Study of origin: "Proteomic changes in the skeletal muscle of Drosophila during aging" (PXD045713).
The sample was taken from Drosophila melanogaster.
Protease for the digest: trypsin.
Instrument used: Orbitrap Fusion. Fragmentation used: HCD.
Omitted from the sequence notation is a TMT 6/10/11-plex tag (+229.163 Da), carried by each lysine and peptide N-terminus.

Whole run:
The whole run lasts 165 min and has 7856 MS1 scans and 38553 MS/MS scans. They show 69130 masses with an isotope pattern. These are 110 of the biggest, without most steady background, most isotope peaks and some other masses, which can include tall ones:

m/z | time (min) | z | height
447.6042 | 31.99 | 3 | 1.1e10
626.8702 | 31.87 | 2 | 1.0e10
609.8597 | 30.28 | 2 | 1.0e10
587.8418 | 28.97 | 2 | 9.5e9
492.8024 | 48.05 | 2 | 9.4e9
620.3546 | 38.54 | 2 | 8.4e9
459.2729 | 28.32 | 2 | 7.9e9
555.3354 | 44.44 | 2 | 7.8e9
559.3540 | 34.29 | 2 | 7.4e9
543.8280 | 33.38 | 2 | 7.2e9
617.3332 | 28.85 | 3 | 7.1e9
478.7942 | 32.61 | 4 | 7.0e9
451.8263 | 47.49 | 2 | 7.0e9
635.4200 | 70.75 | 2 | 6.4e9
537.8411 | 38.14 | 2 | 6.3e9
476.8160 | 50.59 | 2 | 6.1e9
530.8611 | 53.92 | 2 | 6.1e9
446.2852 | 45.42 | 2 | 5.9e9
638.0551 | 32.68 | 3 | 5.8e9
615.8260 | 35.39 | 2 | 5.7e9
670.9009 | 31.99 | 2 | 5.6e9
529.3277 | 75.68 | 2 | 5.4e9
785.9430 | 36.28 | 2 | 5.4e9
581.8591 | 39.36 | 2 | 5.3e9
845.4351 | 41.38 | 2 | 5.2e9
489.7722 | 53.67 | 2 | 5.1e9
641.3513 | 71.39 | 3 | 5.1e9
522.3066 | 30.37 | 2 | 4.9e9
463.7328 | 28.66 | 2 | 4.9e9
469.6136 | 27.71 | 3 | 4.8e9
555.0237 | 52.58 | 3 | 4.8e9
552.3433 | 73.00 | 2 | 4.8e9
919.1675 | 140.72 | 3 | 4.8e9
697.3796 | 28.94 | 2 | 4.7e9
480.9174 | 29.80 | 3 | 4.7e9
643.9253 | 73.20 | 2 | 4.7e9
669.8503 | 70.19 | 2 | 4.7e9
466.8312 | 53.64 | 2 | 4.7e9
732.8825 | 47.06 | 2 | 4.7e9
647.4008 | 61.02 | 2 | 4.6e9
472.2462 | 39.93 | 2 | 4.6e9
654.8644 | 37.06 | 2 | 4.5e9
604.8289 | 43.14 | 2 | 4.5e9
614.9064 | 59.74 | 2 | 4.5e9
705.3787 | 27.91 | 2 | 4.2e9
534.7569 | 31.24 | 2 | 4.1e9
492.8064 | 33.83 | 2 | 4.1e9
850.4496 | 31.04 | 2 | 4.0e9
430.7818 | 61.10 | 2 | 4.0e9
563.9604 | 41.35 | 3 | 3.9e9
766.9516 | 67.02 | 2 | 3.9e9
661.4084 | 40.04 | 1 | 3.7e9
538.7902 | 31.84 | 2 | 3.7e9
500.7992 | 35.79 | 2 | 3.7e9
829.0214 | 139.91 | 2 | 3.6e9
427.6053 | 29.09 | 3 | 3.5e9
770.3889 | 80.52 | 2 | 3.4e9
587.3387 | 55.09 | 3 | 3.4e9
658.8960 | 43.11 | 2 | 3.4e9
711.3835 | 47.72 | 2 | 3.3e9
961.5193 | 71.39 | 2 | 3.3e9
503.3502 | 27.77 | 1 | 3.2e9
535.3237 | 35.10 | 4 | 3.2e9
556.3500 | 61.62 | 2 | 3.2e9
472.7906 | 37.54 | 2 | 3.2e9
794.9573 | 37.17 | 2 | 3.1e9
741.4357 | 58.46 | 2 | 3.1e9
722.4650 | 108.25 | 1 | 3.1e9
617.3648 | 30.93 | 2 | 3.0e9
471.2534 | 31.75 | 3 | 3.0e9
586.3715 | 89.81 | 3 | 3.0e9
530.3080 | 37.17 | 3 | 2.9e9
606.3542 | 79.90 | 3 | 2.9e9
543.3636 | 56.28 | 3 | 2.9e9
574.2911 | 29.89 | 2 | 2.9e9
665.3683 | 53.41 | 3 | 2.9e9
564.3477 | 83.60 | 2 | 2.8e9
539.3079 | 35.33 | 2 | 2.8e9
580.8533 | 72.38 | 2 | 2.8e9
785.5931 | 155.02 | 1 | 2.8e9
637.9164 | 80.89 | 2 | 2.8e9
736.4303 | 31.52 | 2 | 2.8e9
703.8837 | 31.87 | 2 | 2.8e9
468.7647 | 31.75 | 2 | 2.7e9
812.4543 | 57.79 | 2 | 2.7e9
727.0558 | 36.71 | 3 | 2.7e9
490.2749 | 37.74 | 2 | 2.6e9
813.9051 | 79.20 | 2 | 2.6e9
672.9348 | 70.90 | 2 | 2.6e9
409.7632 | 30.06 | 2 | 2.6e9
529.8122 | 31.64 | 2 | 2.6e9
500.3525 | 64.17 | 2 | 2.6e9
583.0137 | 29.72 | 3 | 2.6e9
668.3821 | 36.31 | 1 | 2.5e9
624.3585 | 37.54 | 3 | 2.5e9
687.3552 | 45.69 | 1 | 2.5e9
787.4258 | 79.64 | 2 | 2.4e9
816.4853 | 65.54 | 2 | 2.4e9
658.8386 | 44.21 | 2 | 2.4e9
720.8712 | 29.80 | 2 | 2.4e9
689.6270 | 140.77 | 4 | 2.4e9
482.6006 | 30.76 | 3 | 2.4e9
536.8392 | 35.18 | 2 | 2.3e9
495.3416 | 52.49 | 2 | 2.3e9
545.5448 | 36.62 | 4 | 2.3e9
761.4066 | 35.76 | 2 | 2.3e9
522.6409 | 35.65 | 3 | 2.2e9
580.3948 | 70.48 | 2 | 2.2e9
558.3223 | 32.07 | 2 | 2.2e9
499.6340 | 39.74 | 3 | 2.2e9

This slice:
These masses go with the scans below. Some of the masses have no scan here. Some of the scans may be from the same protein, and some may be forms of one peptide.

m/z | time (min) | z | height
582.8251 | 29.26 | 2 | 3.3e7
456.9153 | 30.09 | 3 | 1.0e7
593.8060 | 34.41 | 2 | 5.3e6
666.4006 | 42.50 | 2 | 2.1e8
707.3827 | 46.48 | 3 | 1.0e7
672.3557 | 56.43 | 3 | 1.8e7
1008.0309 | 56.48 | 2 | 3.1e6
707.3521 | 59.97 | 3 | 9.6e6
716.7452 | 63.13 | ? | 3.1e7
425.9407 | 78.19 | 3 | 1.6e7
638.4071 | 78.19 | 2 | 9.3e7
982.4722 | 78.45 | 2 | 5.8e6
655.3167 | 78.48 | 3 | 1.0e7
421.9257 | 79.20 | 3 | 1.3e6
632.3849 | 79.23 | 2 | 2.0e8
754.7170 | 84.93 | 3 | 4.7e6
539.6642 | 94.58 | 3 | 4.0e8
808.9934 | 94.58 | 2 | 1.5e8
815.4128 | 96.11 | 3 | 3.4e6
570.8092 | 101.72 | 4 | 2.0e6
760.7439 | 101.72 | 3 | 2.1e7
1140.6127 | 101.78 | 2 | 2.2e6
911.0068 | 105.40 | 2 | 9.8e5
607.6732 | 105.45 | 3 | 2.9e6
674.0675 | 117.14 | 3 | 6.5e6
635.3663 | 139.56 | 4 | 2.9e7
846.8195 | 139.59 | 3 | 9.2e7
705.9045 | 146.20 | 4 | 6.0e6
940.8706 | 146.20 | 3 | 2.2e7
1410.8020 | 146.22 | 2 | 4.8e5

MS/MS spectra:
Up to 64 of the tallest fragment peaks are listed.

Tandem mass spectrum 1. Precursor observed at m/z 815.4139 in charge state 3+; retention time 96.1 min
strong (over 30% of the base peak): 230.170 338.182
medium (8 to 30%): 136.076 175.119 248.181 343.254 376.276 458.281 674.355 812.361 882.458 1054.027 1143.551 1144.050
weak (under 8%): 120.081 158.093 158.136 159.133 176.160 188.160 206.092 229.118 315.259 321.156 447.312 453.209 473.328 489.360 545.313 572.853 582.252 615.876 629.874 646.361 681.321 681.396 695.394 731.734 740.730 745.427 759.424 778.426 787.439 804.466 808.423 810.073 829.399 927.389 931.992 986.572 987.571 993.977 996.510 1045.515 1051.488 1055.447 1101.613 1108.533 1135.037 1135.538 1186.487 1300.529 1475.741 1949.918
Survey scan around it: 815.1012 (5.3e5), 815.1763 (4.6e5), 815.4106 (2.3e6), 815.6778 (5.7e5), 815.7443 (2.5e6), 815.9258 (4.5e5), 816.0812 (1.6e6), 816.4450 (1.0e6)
Fragment annotation: y1 +R at 175.12 | y2 +Y at 338.18 | y3 +D at 453.21 | y4 +E at 582.25 | y5 +V at 681.32 | y6 +M at 812.36 | y7 +D at 927.39 | y8 +Q at 1055.45 | y9 +M at 1186.49 | y10 +N at 1300.53 | y11^2+ +K at 829.40 | y14^2+ +SEL at 993.98 | y15^2+ +D at 1051.49 | b1 +L at 343.25 | b2 +D at 458.28 | b3 +S at 545.31 | b4 +E at 674.36 | b5 +L at 787.44 | b6^2+ +K at 572.85 | b7^2+ +N at 629.87 | b8^2+ +M at 695.39 | b9^2+ +Q at 759.42 | b11^2+ +DM at 882.46 | b12^2+ +V at 931.99 | b13^2+ +E at 996.51 | b14^2+ +D at 1054.03 | y1-NH3 at 158.09 | y2-NH3 at 321.16 | b10-NH3^2+ at 808.42 | b14-NH3^2+ at 1045.52 | a1 at 315.26 | a4 at 646.36 | int(VE) at 229.12 | immonium Y at 136.08 | tag ion at 230.17
Potential peptides:
#1 LDSELKNMQDMVEDYR: 99%

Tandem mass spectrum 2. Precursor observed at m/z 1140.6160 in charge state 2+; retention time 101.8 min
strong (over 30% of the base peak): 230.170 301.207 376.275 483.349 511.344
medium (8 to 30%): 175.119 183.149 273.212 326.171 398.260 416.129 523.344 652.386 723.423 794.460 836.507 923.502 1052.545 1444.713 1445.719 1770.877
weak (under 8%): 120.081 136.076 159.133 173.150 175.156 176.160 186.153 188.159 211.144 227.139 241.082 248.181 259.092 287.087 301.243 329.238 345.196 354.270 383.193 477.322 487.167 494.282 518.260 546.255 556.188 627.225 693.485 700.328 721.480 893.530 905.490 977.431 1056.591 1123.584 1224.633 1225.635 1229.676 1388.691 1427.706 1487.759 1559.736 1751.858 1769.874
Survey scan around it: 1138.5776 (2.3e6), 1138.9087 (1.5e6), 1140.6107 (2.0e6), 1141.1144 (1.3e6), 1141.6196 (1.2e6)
Fragment annotation: y1 +K at 376.28 | y2 +F at 523.34 | y3 +E at 652.39 | y4 +A at 723.42 | y5 +A at 794.46 | y6 +E at 923.50 | y7 +E at 1052.55 | y8 +A at 1123.58 | y9 +T at 1224.63 | y11 +GY at 1444.71 | y12 +D at 1559.74 | y14 +PL at 1769.87 | b1 +A at 301.21 | b2 +P at 398.26 | b3 +I at 511.34 | b5 +PL at 721.48 | b6 +D at 836.51 | b7 +G at 893.53 | b8 +Y at 1056.59 | y6-H2O at 905.49 | y14-H2O at 1751.86 | a1 at 273.21 | a3 at 483.35 | a5 at 693.49 | int(PI-CO) at 183.15 | int(PI) at 211.14 | int(EE-H2O) at 241.08 | int(EE) at 259.09 | int(PLD) at 326.17 | int(PLDG) at 383.19 | int(PLDGY) at 546.26 | immonium F at 120.08 | immonium Y at 136.08 | tag ion at 230.17 | y9 13C at 1225.64 | y11 13C at 1445.72
Potential peptides:
#1 APIPLDGYTAEEAAEFK: 99%

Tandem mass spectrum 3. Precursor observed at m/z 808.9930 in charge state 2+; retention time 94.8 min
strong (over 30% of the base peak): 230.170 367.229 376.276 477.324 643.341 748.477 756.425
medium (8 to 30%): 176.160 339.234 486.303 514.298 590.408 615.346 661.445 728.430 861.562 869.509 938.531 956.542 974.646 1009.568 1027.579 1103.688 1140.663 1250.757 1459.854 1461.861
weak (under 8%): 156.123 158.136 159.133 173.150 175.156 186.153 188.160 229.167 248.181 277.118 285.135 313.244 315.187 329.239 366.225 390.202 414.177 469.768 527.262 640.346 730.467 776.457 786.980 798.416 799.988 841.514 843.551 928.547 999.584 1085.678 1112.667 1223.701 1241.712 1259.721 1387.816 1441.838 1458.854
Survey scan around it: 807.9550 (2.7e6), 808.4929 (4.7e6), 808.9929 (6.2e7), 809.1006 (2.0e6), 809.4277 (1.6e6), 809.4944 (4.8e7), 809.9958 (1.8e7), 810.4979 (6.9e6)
Fragment annotation: y1 +K at 376.28 | y2 +T at 477.32 | y3 +L at 590.41 | y4 +A at 661.45 | y5 +S at 748.48 | y6 +L at 861.56 | y7 +L at 974.65 | y8 +E at 1103.69 | y9 +F at 1250.76 | b1 +H at 367.23 | b2 +F at 514.30 | b3 +E at 643.34 | b4 +L at 756.43 | b5 +L at 869.51 | b6 +S at 956.54 | b7 +A at 1027.58 | b8 +L at 1140.66 | b9 +T at 1241.71 | y5-H2O at 730.47 | y5-NH3^2+ at 366.23 | y6-H2O at 843.55 | y8-H2O at 1085.68 | b6-H2O at 938.53 | b6-H2O^2+ at 469.77 | b7-H2O at 1009.57 | b9-H2O at 1223.70 | a1 at 339.23 | a2 at 486.30 | a3 at 615.35 | a4 at 728.43 | a5 at 841.51 | a6 at 928.55 | a7 at 999.58 | a8 at 1112.67 | precursor-H2O^2+ at 799.99 | int(FE) at 277.12 | int(FEL) at 390.20 | tag ion at 230.17
Potential peptides:
#1 HFELLSALTK: 99%

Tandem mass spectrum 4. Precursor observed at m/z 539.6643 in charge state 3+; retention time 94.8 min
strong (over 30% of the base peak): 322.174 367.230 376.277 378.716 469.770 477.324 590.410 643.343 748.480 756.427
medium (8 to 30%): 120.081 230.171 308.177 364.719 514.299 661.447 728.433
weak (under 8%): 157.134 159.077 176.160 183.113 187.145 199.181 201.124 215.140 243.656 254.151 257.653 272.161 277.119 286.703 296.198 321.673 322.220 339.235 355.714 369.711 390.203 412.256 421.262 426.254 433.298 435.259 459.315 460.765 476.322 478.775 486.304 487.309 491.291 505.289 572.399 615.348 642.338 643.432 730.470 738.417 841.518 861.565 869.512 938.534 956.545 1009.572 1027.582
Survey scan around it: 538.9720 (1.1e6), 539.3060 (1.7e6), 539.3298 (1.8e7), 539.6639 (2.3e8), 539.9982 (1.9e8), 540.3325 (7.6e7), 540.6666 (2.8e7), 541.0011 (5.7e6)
Same neutral mass as scan 3, in a different charge state and at about the same time. Recurring here: scan 3's b6, b7, y1, y2, y3, y4, y5 and y6.
Fragment annotation: y1 +K at 376.28 | y2 +T at 477.32 | y3 +L at 590.41 | y4 +A at 661.45 | y5 +S at 748.48 | y6 +L at 861.57 | b1 +H at 367.23 | b2 +F at 514.30 | b2^2+ at 257.65 | b3 +E at 643.34 | b3^2+ at 322.17 | b4 +L at 756.43 | b4^2+ at 378.72 | b5 +L at 869.51 | b5^2+ at 435.26 | b6 +S at 956.55 | b6^2+ at 478.78 | b7 +A at 1027.58 | y2-H2O at 459.32 | y3-H2O at 572.40 | y3-H2O^2+ at 286.70 | y4-H2O at 643.43 | y4-H2O^2+ at 322.22 | y5-H2O at 730.47 | b4-H2O at 738.42 | b4-H2O^2+ at 369.71 | b5-H2O^2+ at 426.25 | b6-H2O at 938.53 | b6-H2O^2+ at 469.77 | b7-H2O at 1009.57 | b7-H2O^2+ at 505.29 | a1 at 339.24 | a2 at 486.30 | a3 at 615.35 | a4 at 728.43 | a5 at 841.52 | int(SA) at 159.08 | int(LS-H2O) at 183.11 | int(LT-CO) at 187.15 | int(LS) at 201.12 | int(LT) at 215.14 | int(LSA-H2O) at 254.15 | int(LSA) at 272.16 | int(FE) at 277.12 | int(FEL) at 390.20 | immonium F at 120.08 | tag ion at 230.17
Potential peptides:
#1 HFELLSALTK: 99%

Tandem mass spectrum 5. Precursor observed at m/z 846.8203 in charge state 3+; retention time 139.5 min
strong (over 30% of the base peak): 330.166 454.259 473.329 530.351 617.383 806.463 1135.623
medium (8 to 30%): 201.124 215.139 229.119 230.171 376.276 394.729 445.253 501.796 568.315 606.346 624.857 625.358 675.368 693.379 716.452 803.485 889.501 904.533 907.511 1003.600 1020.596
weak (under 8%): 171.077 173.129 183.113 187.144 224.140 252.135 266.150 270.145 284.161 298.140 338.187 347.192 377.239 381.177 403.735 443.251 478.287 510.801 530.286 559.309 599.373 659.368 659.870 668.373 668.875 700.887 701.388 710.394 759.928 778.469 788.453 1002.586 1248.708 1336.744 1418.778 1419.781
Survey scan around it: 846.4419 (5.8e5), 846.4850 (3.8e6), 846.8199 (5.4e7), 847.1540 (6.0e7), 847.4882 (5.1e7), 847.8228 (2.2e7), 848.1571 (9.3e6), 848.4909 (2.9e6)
Fragment annotation: y1 +K at 376.28 | y2 +P at 473.33 | y3 +G at 530.35 | y4 +S at 617.38 | y5 +V at 716.45 | y6 +S at 803.49 | y7 +T at 904.53 | y8 +V at 1003.60 | y13^2+ at 759.93 | b1 +F at 377.24 | b2 +T at 478.29 | b3 +Q at 606.35 | b4 +S at 693.38 | b5 +I at 806.46 | b6 +T at 907.51 | b7 +L at 1020.60 | b8 +D at 1135.62 | b9 +L at 1248.71 | y4-H2O at 599.37 | b4-H2O at 675.37 | b5-H2O at 788.45 | b6-H2O at 889.50 | b7-H2O at 1002.59 | b11-H2O at 1418.78 | a5 at 778.47 | int(SI-CO) at 173.13 | int(SI-H2O) at 183.11 | int(IT-CO) at 187.14 | int(SI) at 201.12 | int(IT) at 215.14 | int(LD) at 229.12 | int(TLD) at 330.17 | int(ITLD) at 443.25 | tag ion at 230.17 | b11-H2O 13C at 1419.78
Potential peptides:
#1 FTQSITLDLSTVVTSVSGPK: 99%

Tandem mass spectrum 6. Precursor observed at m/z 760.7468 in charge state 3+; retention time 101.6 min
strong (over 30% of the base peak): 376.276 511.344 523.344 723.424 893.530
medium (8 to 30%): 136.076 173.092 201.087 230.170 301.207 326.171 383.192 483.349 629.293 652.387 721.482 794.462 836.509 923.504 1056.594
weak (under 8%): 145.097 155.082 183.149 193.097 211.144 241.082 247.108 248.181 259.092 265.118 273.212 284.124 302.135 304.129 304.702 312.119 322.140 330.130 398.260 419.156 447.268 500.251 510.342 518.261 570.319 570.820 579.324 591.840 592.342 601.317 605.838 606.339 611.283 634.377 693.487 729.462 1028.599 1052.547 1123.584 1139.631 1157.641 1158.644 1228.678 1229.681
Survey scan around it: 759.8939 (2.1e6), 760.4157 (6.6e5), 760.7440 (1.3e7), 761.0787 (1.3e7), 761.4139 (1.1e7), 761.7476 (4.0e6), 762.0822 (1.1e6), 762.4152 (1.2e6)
Same neutral mass as scan 2, in a different charge state and at about the same time. Shared peaks include that scan's y1, y2, y3, y4, y5, y6, y7 and y8.
Fragment annotation: y1 +K at 376.28 | y2 +F at 523.34 | y3 +E at 652.39 | y4 +A at 723.42 | y5 +A at 794.46 | y6 +E at 923.50 | y7 +E at 1052.55 | y8 +A at 1123.58 | b1 +A at 301.21 | b2 +P at 398.26 | b3 +I at 511.34 | b5 +PL at 721.48 | b6 +D at 836.51 | b7 +G at 893.53 | b8 +Y at 1056.59 | b9 +T at 1157.64 | b10 +A at 1228.68 | y3-H2O at 634.38 | y7-NH3^2+ at 518.26 | b9-H2O at 1139.63 | a1 at 273.21 | a3 at 483.35 | a5 at 693.49 | a8 at 1028.60 | int(TA-CO) at 145.10 | int(TA-H2O) at 155.08 | int(TA) at 173.09 | int(PI-CO) at 183.15 | int(AE) at 201.09 | int(PI) at 211.14 | int(EE-H2O) at 241.08 | int(YT-H2O) at 247.11 | int(EE) at 259.09 | int(YT) at 265.12 | int(TAE-H2O) at 284.12 | int(TAE) at 302.14 | int(GYT-H2O) at 304.13 | int(AEE-H2O) at 312.12 | int(GYT) at 322.14 | int(PLD) at 326.17 | int(AEE) at 330.13 | int(PLDG) at 383.19 | immonium Y at 136.08 | tag ion at 230.17 | b9 13C at 1158.64 | b10 13C at 1229.68
Potential peptides:
#1 APIPLDGYTAEEAAEFK: 99%

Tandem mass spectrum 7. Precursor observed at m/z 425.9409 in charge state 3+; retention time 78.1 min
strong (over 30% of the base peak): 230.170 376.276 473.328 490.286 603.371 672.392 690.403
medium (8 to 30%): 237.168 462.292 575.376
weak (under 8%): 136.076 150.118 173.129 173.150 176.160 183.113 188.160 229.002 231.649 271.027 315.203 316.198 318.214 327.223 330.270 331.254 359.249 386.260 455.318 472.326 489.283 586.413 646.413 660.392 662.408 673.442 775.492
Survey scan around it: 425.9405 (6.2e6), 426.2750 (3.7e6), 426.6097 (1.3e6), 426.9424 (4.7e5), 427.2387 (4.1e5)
Fragment annotation: y1 +K at 376.28 | y2 +P at 473.33 | y2^2+ at 237.17 | y3 +L at 586.41 | y4 +S at 673.44 | b1 +P at 327.22 | b2 +Y at 490.29 | b3 +I at 603.37 | b4 +S at 690.40 | y1-NH3 at 359.25 | y2-H2O at 455.32 | b4-H2O at 672.39 | a2 at 462.29 | a3 at 575.38 | a4 at 662.41 | immonium Y at 136.08 | tag ion at 230.17
Potential peptides:
#1 PYISLPK: 85%

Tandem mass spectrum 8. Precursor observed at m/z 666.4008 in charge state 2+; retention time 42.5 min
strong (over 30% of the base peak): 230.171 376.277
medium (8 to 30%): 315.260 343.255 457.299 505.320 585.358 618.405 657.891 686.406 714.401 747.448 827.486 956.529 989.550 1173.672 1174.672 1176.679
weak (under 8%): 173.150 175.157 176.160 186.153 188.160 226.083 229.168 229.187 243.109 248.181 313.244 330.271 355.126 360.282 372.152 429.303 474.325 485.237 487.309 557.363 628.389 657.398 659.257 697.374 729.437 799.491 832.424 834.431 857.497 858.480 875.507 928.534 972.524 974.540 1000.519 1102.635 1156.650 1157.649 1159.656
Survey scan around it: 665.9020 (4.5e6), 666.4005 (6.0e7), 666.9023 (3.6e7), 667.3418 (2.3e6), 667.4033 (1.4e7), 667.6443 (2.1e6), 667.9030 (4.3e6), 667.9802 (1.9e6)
Fragment annotation: y1 +K at 376.28 | y2 +E at 505.32 | y3 +I at 618.41 | y4 +E at 747.45 | y5 +Q at 875.51 | y6 +N at 989.55 | b1 +I at 343.26 | b2 +N at 457.30 | b3 +Q at 585.36 | b4 +E at 714.40 | b5 +I at 827.49 | b6 +E at 956.53 | y2-H2O at 487.31 | y4-H2O at 729.44 | y5-H2O at 857.50 | y5-NH3 at 858.48 | y6-NH3 at 972.52 | b4-NH3 at 697.37 | a1 at 315.26 | a2 at 429.30 | a3 at 557.36 | a4 at 686.41 | a5 at 799.49 | a6 at 928.53 | precursor-H2O^2+ at 657.40 | precursor-NH3^2+ at 657.89 | int(NQ) at 243.11 | int(NQE) at 372.15 | int(NQEI) at 485.24 | tag ion at 230.17
Potential peptides:
#1 INQEIEK: 99%

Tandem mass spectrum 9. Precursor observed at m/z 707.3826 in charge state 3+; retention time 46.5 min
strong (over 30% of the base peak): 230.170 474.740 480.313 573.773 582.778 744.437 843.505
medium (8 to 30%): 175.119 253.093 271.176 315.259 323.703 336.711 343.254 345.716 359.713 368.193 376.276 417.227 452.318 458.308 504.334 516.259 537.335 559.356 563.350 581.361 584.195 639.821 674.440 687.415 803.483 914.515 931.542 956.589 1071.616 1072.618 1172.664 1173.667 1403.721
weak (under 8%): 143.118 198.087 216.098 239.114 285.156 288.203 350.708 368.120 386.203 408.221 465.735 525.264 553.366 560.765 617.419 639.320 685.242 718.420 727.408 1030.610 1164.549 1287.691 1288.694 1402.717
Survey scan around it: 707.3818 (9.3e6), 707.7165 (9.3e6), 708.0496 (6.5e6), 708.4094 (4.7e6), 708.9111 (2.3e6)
Fragment annotation: y1 +R at 175.12 | y2 +I at 288.20 | y4 +GI at 458.31 | y5 +T at 559.36 | y6 +Q at 687.42 | y7 +G at 744.44 | y8 +V at 843.51 | y9 +L at 956.59 | y10 +D at 1071.62 | y11 +T at 1172.66 | y12 +D at 1287.69 | y13 +D at 1402.72 | b1 +I at 343.25 | b2 +H at 480.31 | b3 +T at 581.36 | b4 +H at 718.42 | b4^2+ at 359.71 | b5^2+ +D at 417.23 | b6^2+ +D at 474.74 | b7^2+ +T at 525.26 | b8 +D at 1164.55 | b8^2+ at 582.78 | b9^2+ +L at 639.32 | y2-NH3 at 271.18 | y7-NH3 at 727.41 | b3-H2O at 563.35 | b4-H2O^2+ at 350.71 | b5-H2O^2+ at 408.22 | b6-H2O^2+ at 465.74 | b7-H2O^2+ at 516.26 | b8-H2O^2+ at 573.77 | a1 at 315.26 | a2 at 452.32 | a3 at 553.37 | int(HT) at 239.11 | int(HD) at 253.09 | int(VGQ) at 285.16 | int(HDD) at 368.12 | int(VGQT) at 386.20 | tag ion at 230.17 | b9^2+ 13C at 639.82 | y10 13C at 1072.62 | y11 13C at 1173.67 | y12 13C at 1288.69 | y13 13C at 1403.72
Potential peptides:
#1 IHTHDDTDLVGQTGIIR: 99%

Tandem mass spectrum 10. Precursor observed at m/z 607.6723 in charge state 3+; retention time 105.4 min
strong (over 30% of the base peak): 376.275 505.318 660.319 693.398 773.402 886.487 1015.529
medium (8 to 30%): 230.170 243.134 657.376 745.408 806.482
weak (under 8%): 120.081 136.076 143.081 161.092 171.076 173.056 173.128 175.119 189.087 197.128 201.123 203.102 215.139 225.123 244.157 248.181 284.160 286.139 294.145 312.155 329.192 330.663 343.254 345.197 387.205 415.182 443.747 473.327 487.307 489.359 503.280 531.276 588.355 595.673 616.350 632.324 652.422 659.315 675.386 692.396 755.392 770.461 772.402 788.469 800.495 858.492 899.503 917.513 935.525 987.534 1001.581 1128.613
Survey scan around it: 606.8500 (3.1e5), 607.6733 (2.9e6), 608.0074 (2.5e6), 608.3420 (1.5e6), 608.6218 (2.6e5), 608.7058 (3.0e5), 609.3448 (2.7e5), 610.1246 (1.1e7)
Fragment annotation: y1 +K at 376.28 | y2 +E at 505.32 | y4 +ST at 693.40 | y5 +L at 806.48 | y6 +E at 935.53 | b1 +D at 345.20 | b2 +W at 531.28 | b3 +E at 660.32 | b4 +I at 773.40 | b5 +I at 886.49 | b6 +E at 1015.53 | b7 +L at 1128.61 | y2-H2O at 487.31 | y2-H2O^2+ at 244.16 | y3-H2O at 588.36 | y4-H2O at 675.39 | y5-H2O at 788.47 | y6-H2O at 917.51 | b4-H2O at 755.39 | a2 at 503.28 | a3 at 632.32 | a4 at 745.41 | a5 at 858.49 | a6 at 987.53 | int(ST-CO) at 161.09 | int(ST-H2O) at 171.08 | int(LS-CO) at 173.13 | int(ST) at 189.09 | int(LS) at 201.12 | int(EI-CO) at 215.14 | int(EI-H2O) at 225.12 | int(EI) at 243.13 | tag ion at 230.17
Potential peptides:
#1 DWEIIELSTEK: 99%

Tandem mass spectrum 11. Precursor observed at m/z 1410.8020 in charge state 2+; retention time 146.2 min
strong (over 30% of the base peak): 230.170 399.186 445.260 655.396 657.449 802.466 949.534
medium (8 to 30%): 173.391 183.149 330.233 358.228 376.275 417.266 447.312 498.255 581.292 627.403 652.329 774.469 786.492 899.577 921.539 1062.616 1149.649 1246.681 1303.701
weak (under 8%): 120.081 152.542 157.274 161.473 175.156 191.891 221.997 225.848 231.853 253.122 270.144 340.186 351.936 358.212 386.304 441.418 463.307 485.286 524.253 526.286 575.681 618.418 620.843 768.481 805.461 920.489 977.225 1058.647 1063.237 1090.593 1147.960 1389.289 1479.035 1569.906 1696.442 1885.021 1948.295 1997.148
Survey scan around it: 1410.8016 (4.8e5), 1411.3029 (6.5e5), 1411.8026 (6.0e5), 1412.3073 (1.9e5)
Fragment annotation: y1 +K at 376.28 | y2 +A at 447.31 | y4 +PL at 657.45 | y5 +E at 786.49 | y6 +L at 899.58 | b1 +Q at 358.23 | b2 +S at 445.26 | b4 +PI at 655.40 | b5 +F at 802.47 | b6 +F at 949.53 | b7 +I at 1062.62 | b8 +S at 1149.65 | y5-H2O at 768.48 | a1 at 330.23 | a2 at 417.27 | a4 at 627.40 | a5 at 774.47 | a6 at 921.54 | int(PIE) at 340.19 | int(PIF) at 358.21 | immonium F at 120.08 | tag ion at 230.17
Potential peptides:
#1 QSPIFFISPIEGFASALEPLAK: 99%

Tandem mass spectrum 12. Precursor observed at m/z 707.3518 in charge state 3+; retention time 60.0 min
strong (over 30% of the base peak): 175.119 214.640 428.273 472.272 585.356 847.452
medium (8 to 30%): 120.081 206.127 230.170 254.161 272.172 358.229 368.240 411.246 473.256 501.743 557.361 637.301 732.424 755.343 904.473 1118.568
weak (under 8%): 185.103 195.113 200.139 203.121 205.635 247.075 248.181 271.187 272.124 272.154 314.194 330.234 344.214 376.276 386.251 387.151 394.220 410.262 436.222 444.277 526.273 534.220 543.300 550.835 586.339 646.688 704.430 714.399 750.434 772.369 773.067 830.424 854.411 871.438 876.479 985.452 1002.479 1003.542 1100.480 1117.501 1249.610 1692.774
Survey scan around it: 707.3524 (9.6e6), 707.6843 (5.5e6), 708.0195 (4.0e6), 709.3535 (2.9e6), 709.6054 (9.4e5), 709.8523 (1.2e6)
Fragment annotation: y1 +R at 175.12 | y3 +PR at 428.27 | y3^2+ at 214.64 | y4 +D at 543.30 | y4^2+ at 272.15 | y6 +ND at 772.37 | y7 +V at 871.44 | y7^2+ at 436.22 | y8 +M at 1002.48 | y8^2+ at 501.74 | y9 +D at 1117.50 | y11^2+ +GV at 637.30 | b1 +Q at 358.23 | b2 +N at 472.27 | b3 +L at 585.36 | b4 +F at 732.42 | b5 +D at 847.45 | b6 +G at 904.47 | b7 +V at 1003.54 | b8 +D at 1118.57 | b9 +M at 1249.61 | b13 at 1692.77 | y2-NH3 at 314.19 | y3-H2O at 410.26 | y3-NH3 at 411.25 | y3-NH3^2+ at 206.13 | y4-NH3 at 526.27 | y6-NH3 at 755.34 | y7-NH3 at 854.41 | y8-NH3 at 985.45 | y9-NH3 at 1100.48 | b5-NH3 at 830.42 | a1 at 330.23 | a2 at 444.28 | a3 at 557.36 | a4 at 704.43 | a6 at 876.48 | int(DM) at 247.08 | int(PR) at 254.16 | int(DGV) at 272.12 | int(DGVD) at 387.15 | immonium F at 120.08 | tag ion at 230.17
Potential peptides:
#1 QNLFDGVDMVNDDPRR: 99%

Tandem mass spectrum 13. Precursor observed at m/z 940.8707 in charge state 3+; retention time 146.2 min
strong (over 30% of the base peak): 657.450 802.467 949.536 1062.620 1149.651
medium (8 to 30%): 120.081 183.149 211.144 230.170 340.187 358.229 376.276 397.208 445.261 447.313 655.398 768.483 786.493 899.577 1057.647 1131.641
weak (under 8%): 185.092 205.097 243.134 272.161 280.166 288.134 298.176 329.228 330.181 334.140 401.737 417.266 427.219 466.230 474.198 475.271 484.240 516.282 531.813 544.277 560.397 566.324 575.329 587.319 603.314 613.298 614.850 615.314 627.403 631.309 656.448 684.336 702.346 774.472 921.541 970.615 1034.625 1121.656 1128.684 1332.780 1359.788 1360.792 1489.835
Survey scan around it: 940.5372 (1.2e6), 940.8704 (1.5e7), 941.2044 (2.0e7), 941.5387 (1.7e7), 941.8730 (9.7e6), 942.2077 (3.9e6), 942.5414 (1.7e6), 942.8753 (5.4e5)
The same neutral mass as scan 11, at another charge and at about the same time. Recurring here: scan 11's b6, b7, b8, y1, y2, y4, y5 and y6.
Fragment annotation: y1 +K at 376.28 | y2 +A at 447.31 | y3 +L at 560.40 | y4 +P at 657.45 | y4^2+ at 329.23 | y5 +E at 786.49 | y6 +L at 899.58 | y7 +A at 970.62 | y8 +S at 1057.65 | y9 +A at 1128.68 | y11 +GF at 1332.78 | b1 +Q at 358.23 | b2 +S at 445.26 | b4 +PI at 655.40 | b5 +F at 802.47 | b6 +F at 949.54 | b7 +I at 1062.62 | b8 +S at 1149.65 | b10 +PI at 1359.79 | y5-H2O at 768.48 | b8-H2O at 1131.64 | a2 at 417.27 | a4 at 627.40 | a5 at 774.47 | a6 at 921.54 | a7 at 1034.63 | a8 at 1121.66 | int(PI-CO) at 183.15 | int(SP) at 185.09 | int(GF) at 205.10 | int(PI) at 211.14 | int(IE) at 243.13 | int(SAL) at 272.16 | int(SPI-H2O) at 280.17 | int(SPI) at 298.18 | int(EGF) at 334.14 | int(PIE) at 340.19 | int(PIEG) at 397.21 | int(SPIE) at 427.22 | int(PIEGF) at 544.28 | int(PIEGFA) at 615.31 | immonium F at 120.08 | tag ion at 230.17 | b10 13C at 1360.79
Potential peptides:
#1 QSPIFFISPIEGFASALEPLAK: 99%

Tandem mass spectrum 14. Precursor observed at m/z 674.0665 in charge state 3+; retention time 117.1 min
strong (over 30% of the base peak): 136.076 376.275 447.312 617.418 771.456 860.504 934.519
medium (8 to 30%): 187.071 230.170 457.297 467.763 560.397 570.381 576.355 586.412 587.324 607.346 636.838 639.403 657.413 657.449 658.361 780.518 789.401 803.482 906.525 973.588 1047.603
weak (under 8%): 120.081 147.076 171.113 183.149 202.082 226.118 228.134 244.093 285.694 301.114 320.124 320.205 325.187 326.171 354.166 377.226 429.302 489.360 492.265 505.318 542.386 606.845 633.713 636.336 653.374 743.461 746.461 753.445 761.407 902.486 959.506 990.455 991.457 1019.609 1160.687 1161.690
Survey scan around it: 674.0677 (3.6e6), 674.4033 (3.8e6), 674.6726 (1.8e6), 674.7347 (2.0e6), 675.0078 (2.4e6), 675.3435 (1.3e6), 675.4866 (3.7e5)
Fragment annotation: y1 +K at 376.28 | y2 +A at 447.31 | y3 +L at 560.40 | y4 +G at 617.42 | y5 +E at 746.46 | y6 +G at 803.48 | y7 +G at 860.50 | y8 +L at 973.59 | b3 +GGL at 457.30 | b4 +L at 570.38 | b5 +S at 657.41 | b6 +N at 771.46 | b7 +Y at 934.52 | b8 +L at 1047.60 | b9 +L at 1160.69 | y3-H2O at 542.39 | b5-H2O at 639.40 | b6-H2O at 753.45 | a3 at 429.30 | a6 at 743.46 | a7 at 906.53 | a8 at 1019.61 | int(GL) at 171.11 | int(GE) at 187.07 | int(SN) at 202.08 | int(LGG) at 228.13 | int(GGE) at 244.09 | int(GGEG) at 301.11 | immonium Y at 136.08 | tag ion at 230.17 | b9 13C at 1161.69
Potential peptides:
#1 GGLLSNYLLGGEGLAK: 99%

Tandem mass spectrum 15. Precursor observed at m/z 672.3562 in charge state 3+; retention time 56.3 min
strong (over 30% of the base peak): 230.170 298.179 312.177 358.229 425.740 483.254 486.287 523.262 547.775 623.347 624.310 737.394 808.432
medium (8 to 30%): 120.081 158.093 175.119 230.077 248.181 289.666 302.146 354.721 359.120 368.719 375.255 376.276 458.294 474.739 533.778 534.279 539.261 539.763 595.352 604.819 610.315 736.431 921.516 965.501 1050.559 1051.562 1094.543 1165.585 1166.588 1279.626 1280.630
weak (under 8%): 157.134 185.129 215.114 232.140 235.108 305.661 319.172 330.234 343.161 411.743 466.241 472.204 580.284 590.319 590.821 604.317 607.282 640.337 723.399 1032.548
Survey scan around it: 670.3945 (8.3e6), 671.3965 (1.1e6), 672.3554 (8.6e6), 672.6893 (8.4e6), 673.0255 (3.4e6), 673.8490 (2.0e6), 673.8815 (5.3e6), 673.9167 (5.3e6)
Fragment annotation: y1 +R at 175.12 | y2 +G at 232.14 | y3 +S at 319.17 | y4 +F at 466.24 | y5 +G at 523.26 | y6 +T at 624.31 | y7 +I at 737.39 | y8 +A at 808.43 | y9 +I at 921.52 | y10 +E at 1050.56 | y11 +D at 1165.59 | y12 +N at 1279.63 | b1 +Q at 358.23 | b2 +Q at 486.29 | b3 +H at 623.35 | b3^2+ at 312.18 | b4 +L at 736.43 | b4^2+ at 368.72 | b5^2+ +N at 425.74 | b6 +D at 965.50 | b6^2+ at 483.25 | b7 +E at 1094.54 | b7^2+ at 547.78 | b8^2+ +I at 604.32 | y1-NH3 at 158.09 | y2-NH3 at 215.11 | y3-NH3 at 302.15 | y6-NH3 at 607.28 | y10-H2O at 1032.55 | b6-NH3^2+ at 474.74 | b7-NH3^2+ at 539.26 | a1 at 330.23 | a2 at 458.29 | a3 at 595.35 | int(IA-CO) at 157.13 | int(IA) at 185.13 | int(ND) at 230.08 | int(FS) at 235.11 | int(LND) at 343.16 | int(NDE) at 359.12 | int(LNDE) at 472.20 | immonium F at 120.08 | tag ion at 230.17 | b7-NH3^2+ 13C at 539.76 | b8^2+ 13C at 604.82 | y10 13C at 1051.56 | y11 13C at 1166.59 | y12 13C at 1280.63
Potential peptides:
#1 QQHLNDEIAITGFSGR: 99%

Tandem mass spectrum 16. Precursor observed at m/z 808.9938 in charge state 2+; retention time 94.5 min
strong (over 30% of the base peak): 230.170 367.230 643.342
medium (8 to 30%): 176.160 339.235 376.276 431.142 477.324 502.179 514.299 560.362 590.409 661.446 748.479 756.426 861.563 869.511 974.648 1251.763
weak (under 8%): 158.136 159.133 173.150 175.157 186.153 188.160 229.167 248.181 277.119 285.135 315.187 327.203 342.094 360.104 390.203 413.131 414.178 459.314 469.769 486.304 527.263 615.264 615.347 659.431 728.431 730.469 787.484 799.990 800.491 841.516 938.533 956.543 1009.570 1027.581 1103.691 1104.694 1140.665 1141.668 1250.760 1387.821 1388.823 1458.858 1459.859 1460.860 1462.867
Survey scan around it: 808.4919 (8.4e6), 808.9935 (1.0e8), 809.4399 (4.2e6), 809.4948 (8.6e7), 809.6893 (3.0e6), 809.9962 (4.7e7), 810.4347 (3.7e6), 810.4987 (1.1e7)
Same precursor as scan 3 and at about the same time. Recurring here: that scan's y2, y3, y4, y5, y6, y7, y8 and y9.
Fragment annotation: y1 +K at 376.28 | y2 +T at 477.32 | y3 +L at 590.41 | y4 +A at 661.45 | y5 +S at 748.48 | y6 +L at 861.56 | y7 +L at 974.65 | y8 +E at 1103.69 | y9 +F at 1250.76 | b1 +H at 367.23 | b2 +F at 514.30 | b3 +E at 643.34 | b4 +L at 756.43 | b5 +L at 869.51 | b6 +S at 956.54 | b7 +A at 1027.58 | b8 +L at 1140.67 | y2-H2O at 459.31 | y5-H2O at 730.47 | b6-H2O at 938.53 | b6-H2O^2+ at 469.77 | b7-H2O at 1009.57 | a1 at 339.24 | a2 at 486.30 | a3 at 615.35 | a4 at 728.43 | a5 at 841.52 | precursor-H2O^2+ at 799.99 | int(FE) at 277.12 | int(FEL) at 390.20 | tag ion at 230.17 | precursor-H2O^2+ 13C at 800.49 | y8 13C at 1104.69 | b8 13C at 1141.67 | y9 13C at 1251.76
Potential peptides:
#1 HFELLSALTK: 99%

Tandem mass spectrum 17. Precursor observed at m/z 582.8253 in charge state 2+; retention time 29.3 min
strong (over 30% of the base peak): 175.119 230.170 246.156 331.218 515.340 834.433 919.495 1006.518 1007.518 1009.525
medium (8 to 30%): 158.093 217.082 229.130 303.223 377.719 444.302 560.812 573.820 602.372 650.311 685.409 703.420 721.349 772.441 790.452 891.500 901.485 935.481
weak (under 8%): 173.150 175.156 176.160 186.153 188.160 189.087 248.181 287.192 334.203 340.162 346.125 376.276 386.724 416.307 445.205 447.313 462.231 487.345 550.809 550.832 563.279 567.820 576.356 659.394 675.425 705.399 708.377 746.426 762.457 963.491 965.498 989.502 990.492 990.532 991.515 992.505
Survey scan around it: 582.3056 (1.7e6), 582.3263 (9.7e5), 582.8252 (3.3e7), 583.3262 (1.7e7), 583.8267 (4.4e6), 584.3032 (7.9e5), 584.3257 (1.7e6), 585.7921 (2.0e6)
Fragment annotation: y1 +R at 175.12 | y2 +A at 246.16 | y4 +SE at 462.23 | y5 +T at 563.28 | y6 +S at 650.31 | y7 +A at 721.35 | y8 +L at 834.43 | b1 +T at 331.22 | b2 +L at 444.30 | b3 +A at 515.34 | b4 +S at 602.37 | b5 +T at 703.42 | b6 +S at 790.45 | b7 +E at 919.50 | b8 +A at 990.53 | y1-NH3 at 158.09 | y2-NH3 at 229.13 | y4-NH3 at 445.21 | b5-H2O at 685.41 | b6-H2O at 772.44 | b7-H2O at 901.49 | a1 at 303.22 | a2 at 416.31 | a3 at 487.35 | a5 at 675.43 | a6 at 762.46 | a7 at 891.50 | precursor-H2O^2+ at 573.82 | int(ST) at 189.09 | int(SE) at 217.08 | tag ion at 230.17
Potential peptides:
#1 TLASTSEAR: 99%

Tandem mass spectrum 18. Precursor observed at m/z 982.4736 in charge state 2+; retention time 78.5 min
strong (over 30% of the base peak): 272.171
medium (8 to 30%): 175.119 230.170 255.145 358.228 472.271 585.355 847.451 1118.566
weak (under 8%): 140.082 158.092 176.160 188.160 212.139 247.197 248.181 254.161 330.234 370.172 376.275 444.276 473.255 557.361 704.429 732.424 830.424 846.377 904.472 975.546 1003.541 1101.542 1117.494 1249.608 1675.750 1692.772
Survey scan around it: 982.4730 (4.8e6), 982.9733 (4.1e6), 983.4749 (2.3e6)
Against scan 12, the neutral mass is about 156.10 Da lighter. Recurring here: that scan's b4, b5, b6, b7, b8, b9, b13 and y1. Shifted by that mass: scan 12's y3 to 272.17 (y2 here), y8 to 846.38 (y7 here).
Fragment annotation: y1 +R at 175.12 | y2 +P at 272.17 | y7 at 846.38 | y10 +GVD at 1117.49 | b1 +Q at 358.23 | b2 +N at 472.27 | b3 +L at 585.36 | b4 +F at 732.42 | b5 +D at 847.45 | b6 +G at 904.47 | b7 +V at 1003.54 | b8 +D at 1118.57 | b9 +M at 1249.61 | b13 at 1692.77 | y1-NH3 at 158.09 | y2-H2O at 254.16 | y2-NH3 at 255.15 | y3-NH3 at 370.17 | b5-NH3 at 830.42 | b8-NH3 at 1101.54 | b13-NH3 at 1675.75 | a1 at 330.23 | a2 at 444.28 | a3 at 557.36 | a4 at 704.43 | a7 at 975.55 | tag ion at 230.17
Potential peptides:
#1 QNLFDGVDMVNDDPR: 99%

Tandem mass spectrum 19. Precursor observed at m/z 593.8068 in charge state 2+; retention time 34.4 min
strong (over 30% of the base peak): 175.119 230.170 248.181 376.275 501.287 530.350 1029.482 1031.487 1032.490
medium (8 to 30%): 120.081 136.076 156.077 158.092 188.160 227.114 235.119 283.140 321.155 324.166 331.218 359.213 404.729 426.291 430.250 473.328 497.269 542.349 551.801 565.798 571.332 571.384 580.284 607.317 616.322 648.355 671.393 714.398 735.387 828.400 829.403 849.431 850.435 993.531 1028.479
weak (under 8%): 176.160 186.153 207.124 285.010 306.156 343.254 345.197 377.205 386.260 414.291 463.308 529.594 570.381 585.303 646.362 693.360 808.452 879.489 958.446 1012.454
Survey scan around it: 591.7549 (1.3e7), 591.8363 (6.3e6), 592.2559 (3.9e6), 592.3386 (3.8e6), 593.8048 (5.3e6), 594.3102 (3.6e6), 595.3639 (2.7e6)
Fragment annotation: y1 +R at 175.12 | y7 at 828.40 | b1 +E at 359.21 | b2 +A at 430.25 | b3 +A at 501.29 | b4 +F at 648.36 | b5 +S at 735.39 | b6 +N at 849.43 | y1-NH3 at 158.09 | y2-NH3 at 321.16 | a1 at 331.22 | immonium F at 120.08 | immonium Y at 136.08 | tag ion at 230.17
Potential peptides:
#1 EAAFSNYR: 99%

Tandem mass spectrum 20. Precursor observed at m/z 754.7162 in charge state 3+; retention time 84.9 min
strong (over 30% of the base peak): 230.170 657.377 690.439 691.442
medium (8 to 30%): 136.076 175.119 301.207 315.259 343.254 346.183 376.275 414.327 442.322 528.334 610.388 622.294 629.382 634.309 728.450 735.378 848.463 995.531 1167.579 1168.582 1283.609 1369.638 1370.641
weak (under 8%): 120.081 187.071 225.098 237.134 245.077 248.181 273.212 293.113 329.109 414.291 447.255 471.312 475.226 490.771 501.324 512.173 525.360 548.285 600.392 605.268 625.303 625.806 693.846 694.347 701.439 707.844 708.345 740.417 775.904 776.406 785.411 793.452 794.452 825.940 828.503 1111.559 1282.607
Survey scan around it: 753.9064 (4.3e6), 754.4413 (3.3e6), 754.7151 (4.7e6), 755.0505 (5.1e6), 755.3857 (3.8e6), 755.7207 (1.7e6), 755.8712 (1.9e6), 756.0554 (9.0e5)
Fragment annotation: y1 +R at 175.12 | y3 +GN at 346.18 | y4 +E at 475.23 | y5 +F at 622.29 | y6 +L at 735.38 | y7 +L at 848.46 | y8 +F at 995.53 | y10 +GD at 1167.58 | y11 +D at 1282.61 | y12 +S at 1369.64 | b1 +A at 301.21 | b2 +I at 414.29 | b3 +G at 471.31 | b4 +G at 528.33 | b5 +E at 657.38 | b7^2+ +VH at 447.26 | b8^2+ +S at 490.77 | b9^2+ +D at 548.29 | b11^2+ +GD at 634.31 | b12^2+ +F at 707.84 | y5-NH3 at 605.27 | b11-H2O^2+ at 625.30 | a1 at 273.21 | a5 at 629.38 | immonium F at 120.08 | tag ion at 230.17 | b11-H2O^2+ 13C at 625.81 | b12^2+ 13C at 708.35 | y10 13C at 1168.58 | y11 13C at 1283.61 | y12 13C at 1370.64
Potential peptides:
#1 AIGGEVHSDGDFLLFEGNR: 99%

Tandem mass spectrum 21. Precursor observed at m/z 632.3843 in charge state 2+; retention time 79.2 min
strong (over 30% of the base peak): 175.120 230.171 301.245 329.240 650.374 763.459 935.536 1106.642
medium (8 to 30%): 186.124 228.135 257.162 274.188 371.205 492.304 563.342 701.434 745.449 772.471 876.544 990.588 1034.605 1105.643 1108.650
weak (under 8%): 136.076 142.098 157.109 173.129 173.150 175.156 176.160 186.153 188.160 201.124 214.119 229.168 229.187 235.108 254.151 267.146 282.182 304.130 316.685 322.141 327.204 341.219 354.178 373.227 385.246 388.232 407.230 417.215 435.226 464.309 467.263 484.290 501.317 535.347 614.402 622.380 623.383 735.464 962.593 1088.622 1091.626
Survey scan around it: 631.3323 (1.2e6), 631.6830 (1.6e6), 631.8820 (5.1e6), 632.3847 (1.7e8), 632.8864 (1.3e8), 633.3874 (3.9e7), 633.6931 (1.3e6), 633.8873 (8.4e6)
Fragment annotation: y1 +R at 175.12 | y2 +V at 274.19 | y3 +N at 388.23 | y4 +L at 501.32 | y5 +I at 614.40 | y6 +S at 701.43 | y7 +A at 772.47 | y8 +Y at 935.54 | b1 +V at 329.24 | b2 +Y at 492.30 | b3 +A at 563.34 | b4 +S at 650.37 | b5 +I at 763.46 | b6 +L at 876.54 | b7 +N at 990.59 | y1-H2O at 157.11 | y2-NH3 at 257.16 | y3-NH3 at 371.21 | y4-NH3 at 484.29 | b5-H2O at 745.45 | a1 at 301.25 | a2 at 464.31 | a3 at 535.35 | a4 at 622.38 | a5 at 735.46 | a7 at 962.59 | precursor-H2O^2+ at 623.38 | int(SI-CO) at 173.13 | int(NV-CO) at 186.12 | int(SI) at 201.12 | int(NV) at 214.12 | int(LN) at 228.14 | int(YA) at 235.11 | int(YAS-H2O) at 304.13 | int(YAS) at 322.14 | int(LNV) at 327.20 | int(ILN) at 341.22 | int(ASIL) at 385.25 | int(YASI) at 435.23 | immonium Y at 136.08 | tag ion at 230.17
Potential peptides:
#1 VYASILNVR: 99%

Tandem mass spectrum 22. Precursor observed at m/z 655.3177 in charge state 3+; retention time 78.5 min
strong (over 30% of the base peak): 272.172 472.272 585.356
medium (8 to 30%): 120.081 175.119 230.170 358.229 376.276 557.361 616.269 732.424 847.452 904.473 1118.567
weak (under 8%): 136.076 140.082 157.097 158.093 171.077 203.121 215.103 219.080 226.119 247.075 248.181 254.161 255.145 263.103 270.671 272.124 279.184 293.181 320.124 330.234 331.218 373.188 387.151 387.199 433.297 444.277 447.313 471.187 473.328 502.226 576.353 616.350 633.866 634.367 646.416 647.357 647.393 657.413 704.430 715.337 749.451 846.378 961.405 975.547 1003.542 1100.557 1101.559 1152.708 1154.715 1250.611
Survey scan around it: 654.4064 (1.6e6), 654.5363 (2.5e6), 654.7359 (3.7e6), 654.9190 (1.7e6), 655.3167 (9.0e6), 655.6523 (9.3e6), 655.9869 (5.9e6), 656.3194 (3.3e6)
The same neutral mass as scan 18, in a different charge state and at about the same time. Shared peaks include scan 18's b4, b5, b6, b7, b8, y1, y2 and y7.
Fragment annotation: y1 +R at 175.12 | y2 +P at 272.17 | y3 +D at 387.20 | y4 +D at 502.23 | y5 +N at 616.27 | y6 +V at 715.34 | y7 +M at 846.38 | y8 +D at 961.41 | b1 +Q at 358.23 | b2 +N at 472.27 | b3 +L at 585.36 | b4 +F at 732.42 | b5 +D at 847.45 | b6 +G at 904.47 | b7 +V at 1003.54 | b8 +D at 1118.57 | y1-NH3 at 158.09 | y2-H2O at 254.16 | y2-NH3 at 255.15 | b8-H2O at 1100.56 | a1 at 330.23 | a2 at 444.28 | a3 at 557.36 | a4 at 704.43 | a7 at 975.55 | int(GV) at 157.10 | int(VD) at 215.10 | int(DM-CO) at 219.08 | int(DM) at 247.08 | int(FD) at 263.10 | int(DGV) at 272.12 | int(FDG) at 320.12 | int(DGVD) at 387.15 | immonium F at 120.08 | tag ion at 230.17 | b8-H2O 13C at 1101.56
Potential peptides:
#1 QNLFDGVDMVNDDPR: 99%

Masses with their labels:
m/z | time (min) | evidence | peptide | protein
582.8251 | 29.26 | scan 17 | TLASTSEAR | vimar
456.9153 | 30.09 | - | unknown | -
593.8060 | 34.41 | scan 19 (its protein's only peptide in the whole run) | EAAFSNYR | CG4928 (rests on one peptide)
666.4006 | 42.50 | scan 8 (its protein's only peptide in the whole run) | INQEIEK | Galphaq (rests on one peptide)
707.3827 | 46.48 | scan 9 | IHTHDDTDLVGQTGIIR | Spt5
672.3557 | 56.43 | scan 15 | QQHLNDEIAITGFSGR | FASN1
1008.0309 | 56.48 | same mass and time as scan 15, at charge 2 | QQHLNDEIAITGFSGR | FASN1
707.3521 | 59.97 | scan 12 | QNLFDGVDMVNDDPRR | FASN1
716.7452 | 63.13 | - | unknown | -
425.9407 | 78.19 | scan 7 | PYISLPK | -
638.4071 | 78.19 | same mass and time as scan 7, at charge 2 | PYISLPK | -
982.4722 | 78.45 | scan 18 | QNLFDGVDMVNDDPR | FASN1
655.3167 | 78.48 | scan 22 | QNLFDGVDMVNDDPR | FASN1
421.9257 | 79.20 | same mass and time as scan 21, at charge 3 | VYASILNVR | FASN1
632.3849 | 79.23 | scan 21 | VYASILNVR | FASN1
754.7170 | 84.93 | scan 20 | AIGGEVHSDGDFLLFEGNR | Spt5
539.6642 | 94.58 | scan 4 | HFELLSALTK | FASN1
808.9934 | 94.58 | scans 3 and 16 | HFELLSALTK | FASN1
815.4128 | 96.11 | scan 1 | LDSELKNMQDMVEDYR | KRT1 of Homo sapiens (or a close relative), a contaminant
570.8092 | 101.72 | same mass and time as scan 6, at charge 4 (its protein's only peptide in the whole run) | APIPLDGYTAEEAAEFK | Gls (rests on one peptide)
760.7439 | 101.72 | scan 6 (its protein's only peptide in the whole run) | APIPLDGYTAEEAAEFK | Gls (rests on one peptide)
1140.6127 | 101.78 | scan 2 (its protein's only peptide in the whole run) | APIPLDGYTAEEAAEFK | Gls (rests on one peptide)
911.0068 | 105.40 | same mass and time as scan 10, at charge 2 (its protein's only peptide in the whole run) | DWEIIELSTEK | Pex1 (rests on one peptide)
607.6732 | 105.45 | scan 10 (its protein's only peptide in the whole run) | DWEIIELSTEK | Pex1 (rests on one peptide)
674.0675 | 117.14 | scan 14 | GGLLSNYLLGGEGLAK | vimar
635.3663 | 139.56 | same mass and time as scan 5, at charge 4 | FTQSITLDLSTVVTSVSGPK | Cytoplasmic aconitate hydratase (C7LA95)
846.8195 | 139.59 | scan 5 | FTQSITLDLSTVVTSVSGPK | Cytoplasmic aconitate hydratase (C7LA95)
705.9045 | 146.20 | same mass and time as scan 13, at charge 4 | QSPIFFISPIEGFASALEPLAK | FASN1
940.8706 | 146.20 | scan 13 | QSPIFFISPIEGFASALEPLAK | FASN1
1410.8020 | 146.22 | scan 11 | QSPIFFISPIEGFASALEPLAK | FASN1

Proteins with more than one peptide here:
- Scans 3, 4, 11, 12, 13, 15, 16, 18, 21 and 22: 6 peptides of Fatty acid synthase (FASN1, B7Z001). These scans cover residues 135-150, 162-177, 382-390, 1195-1204 and 2284-2305 of its 2540 residues.
- Scans 9 and 20: 2 peptides of Transcription elongation factor SPT5 (Spt5, Q9V460). These scans cover residues 387-405 and 981-997 of its 1078 residues.
- Scans 14 and 17: 2 peptides of GTPase-GDP dissociation stimulator vimar (vimar, A1Z6S7). These scans cover residues 159-174 and 281-289 of its 635 residues.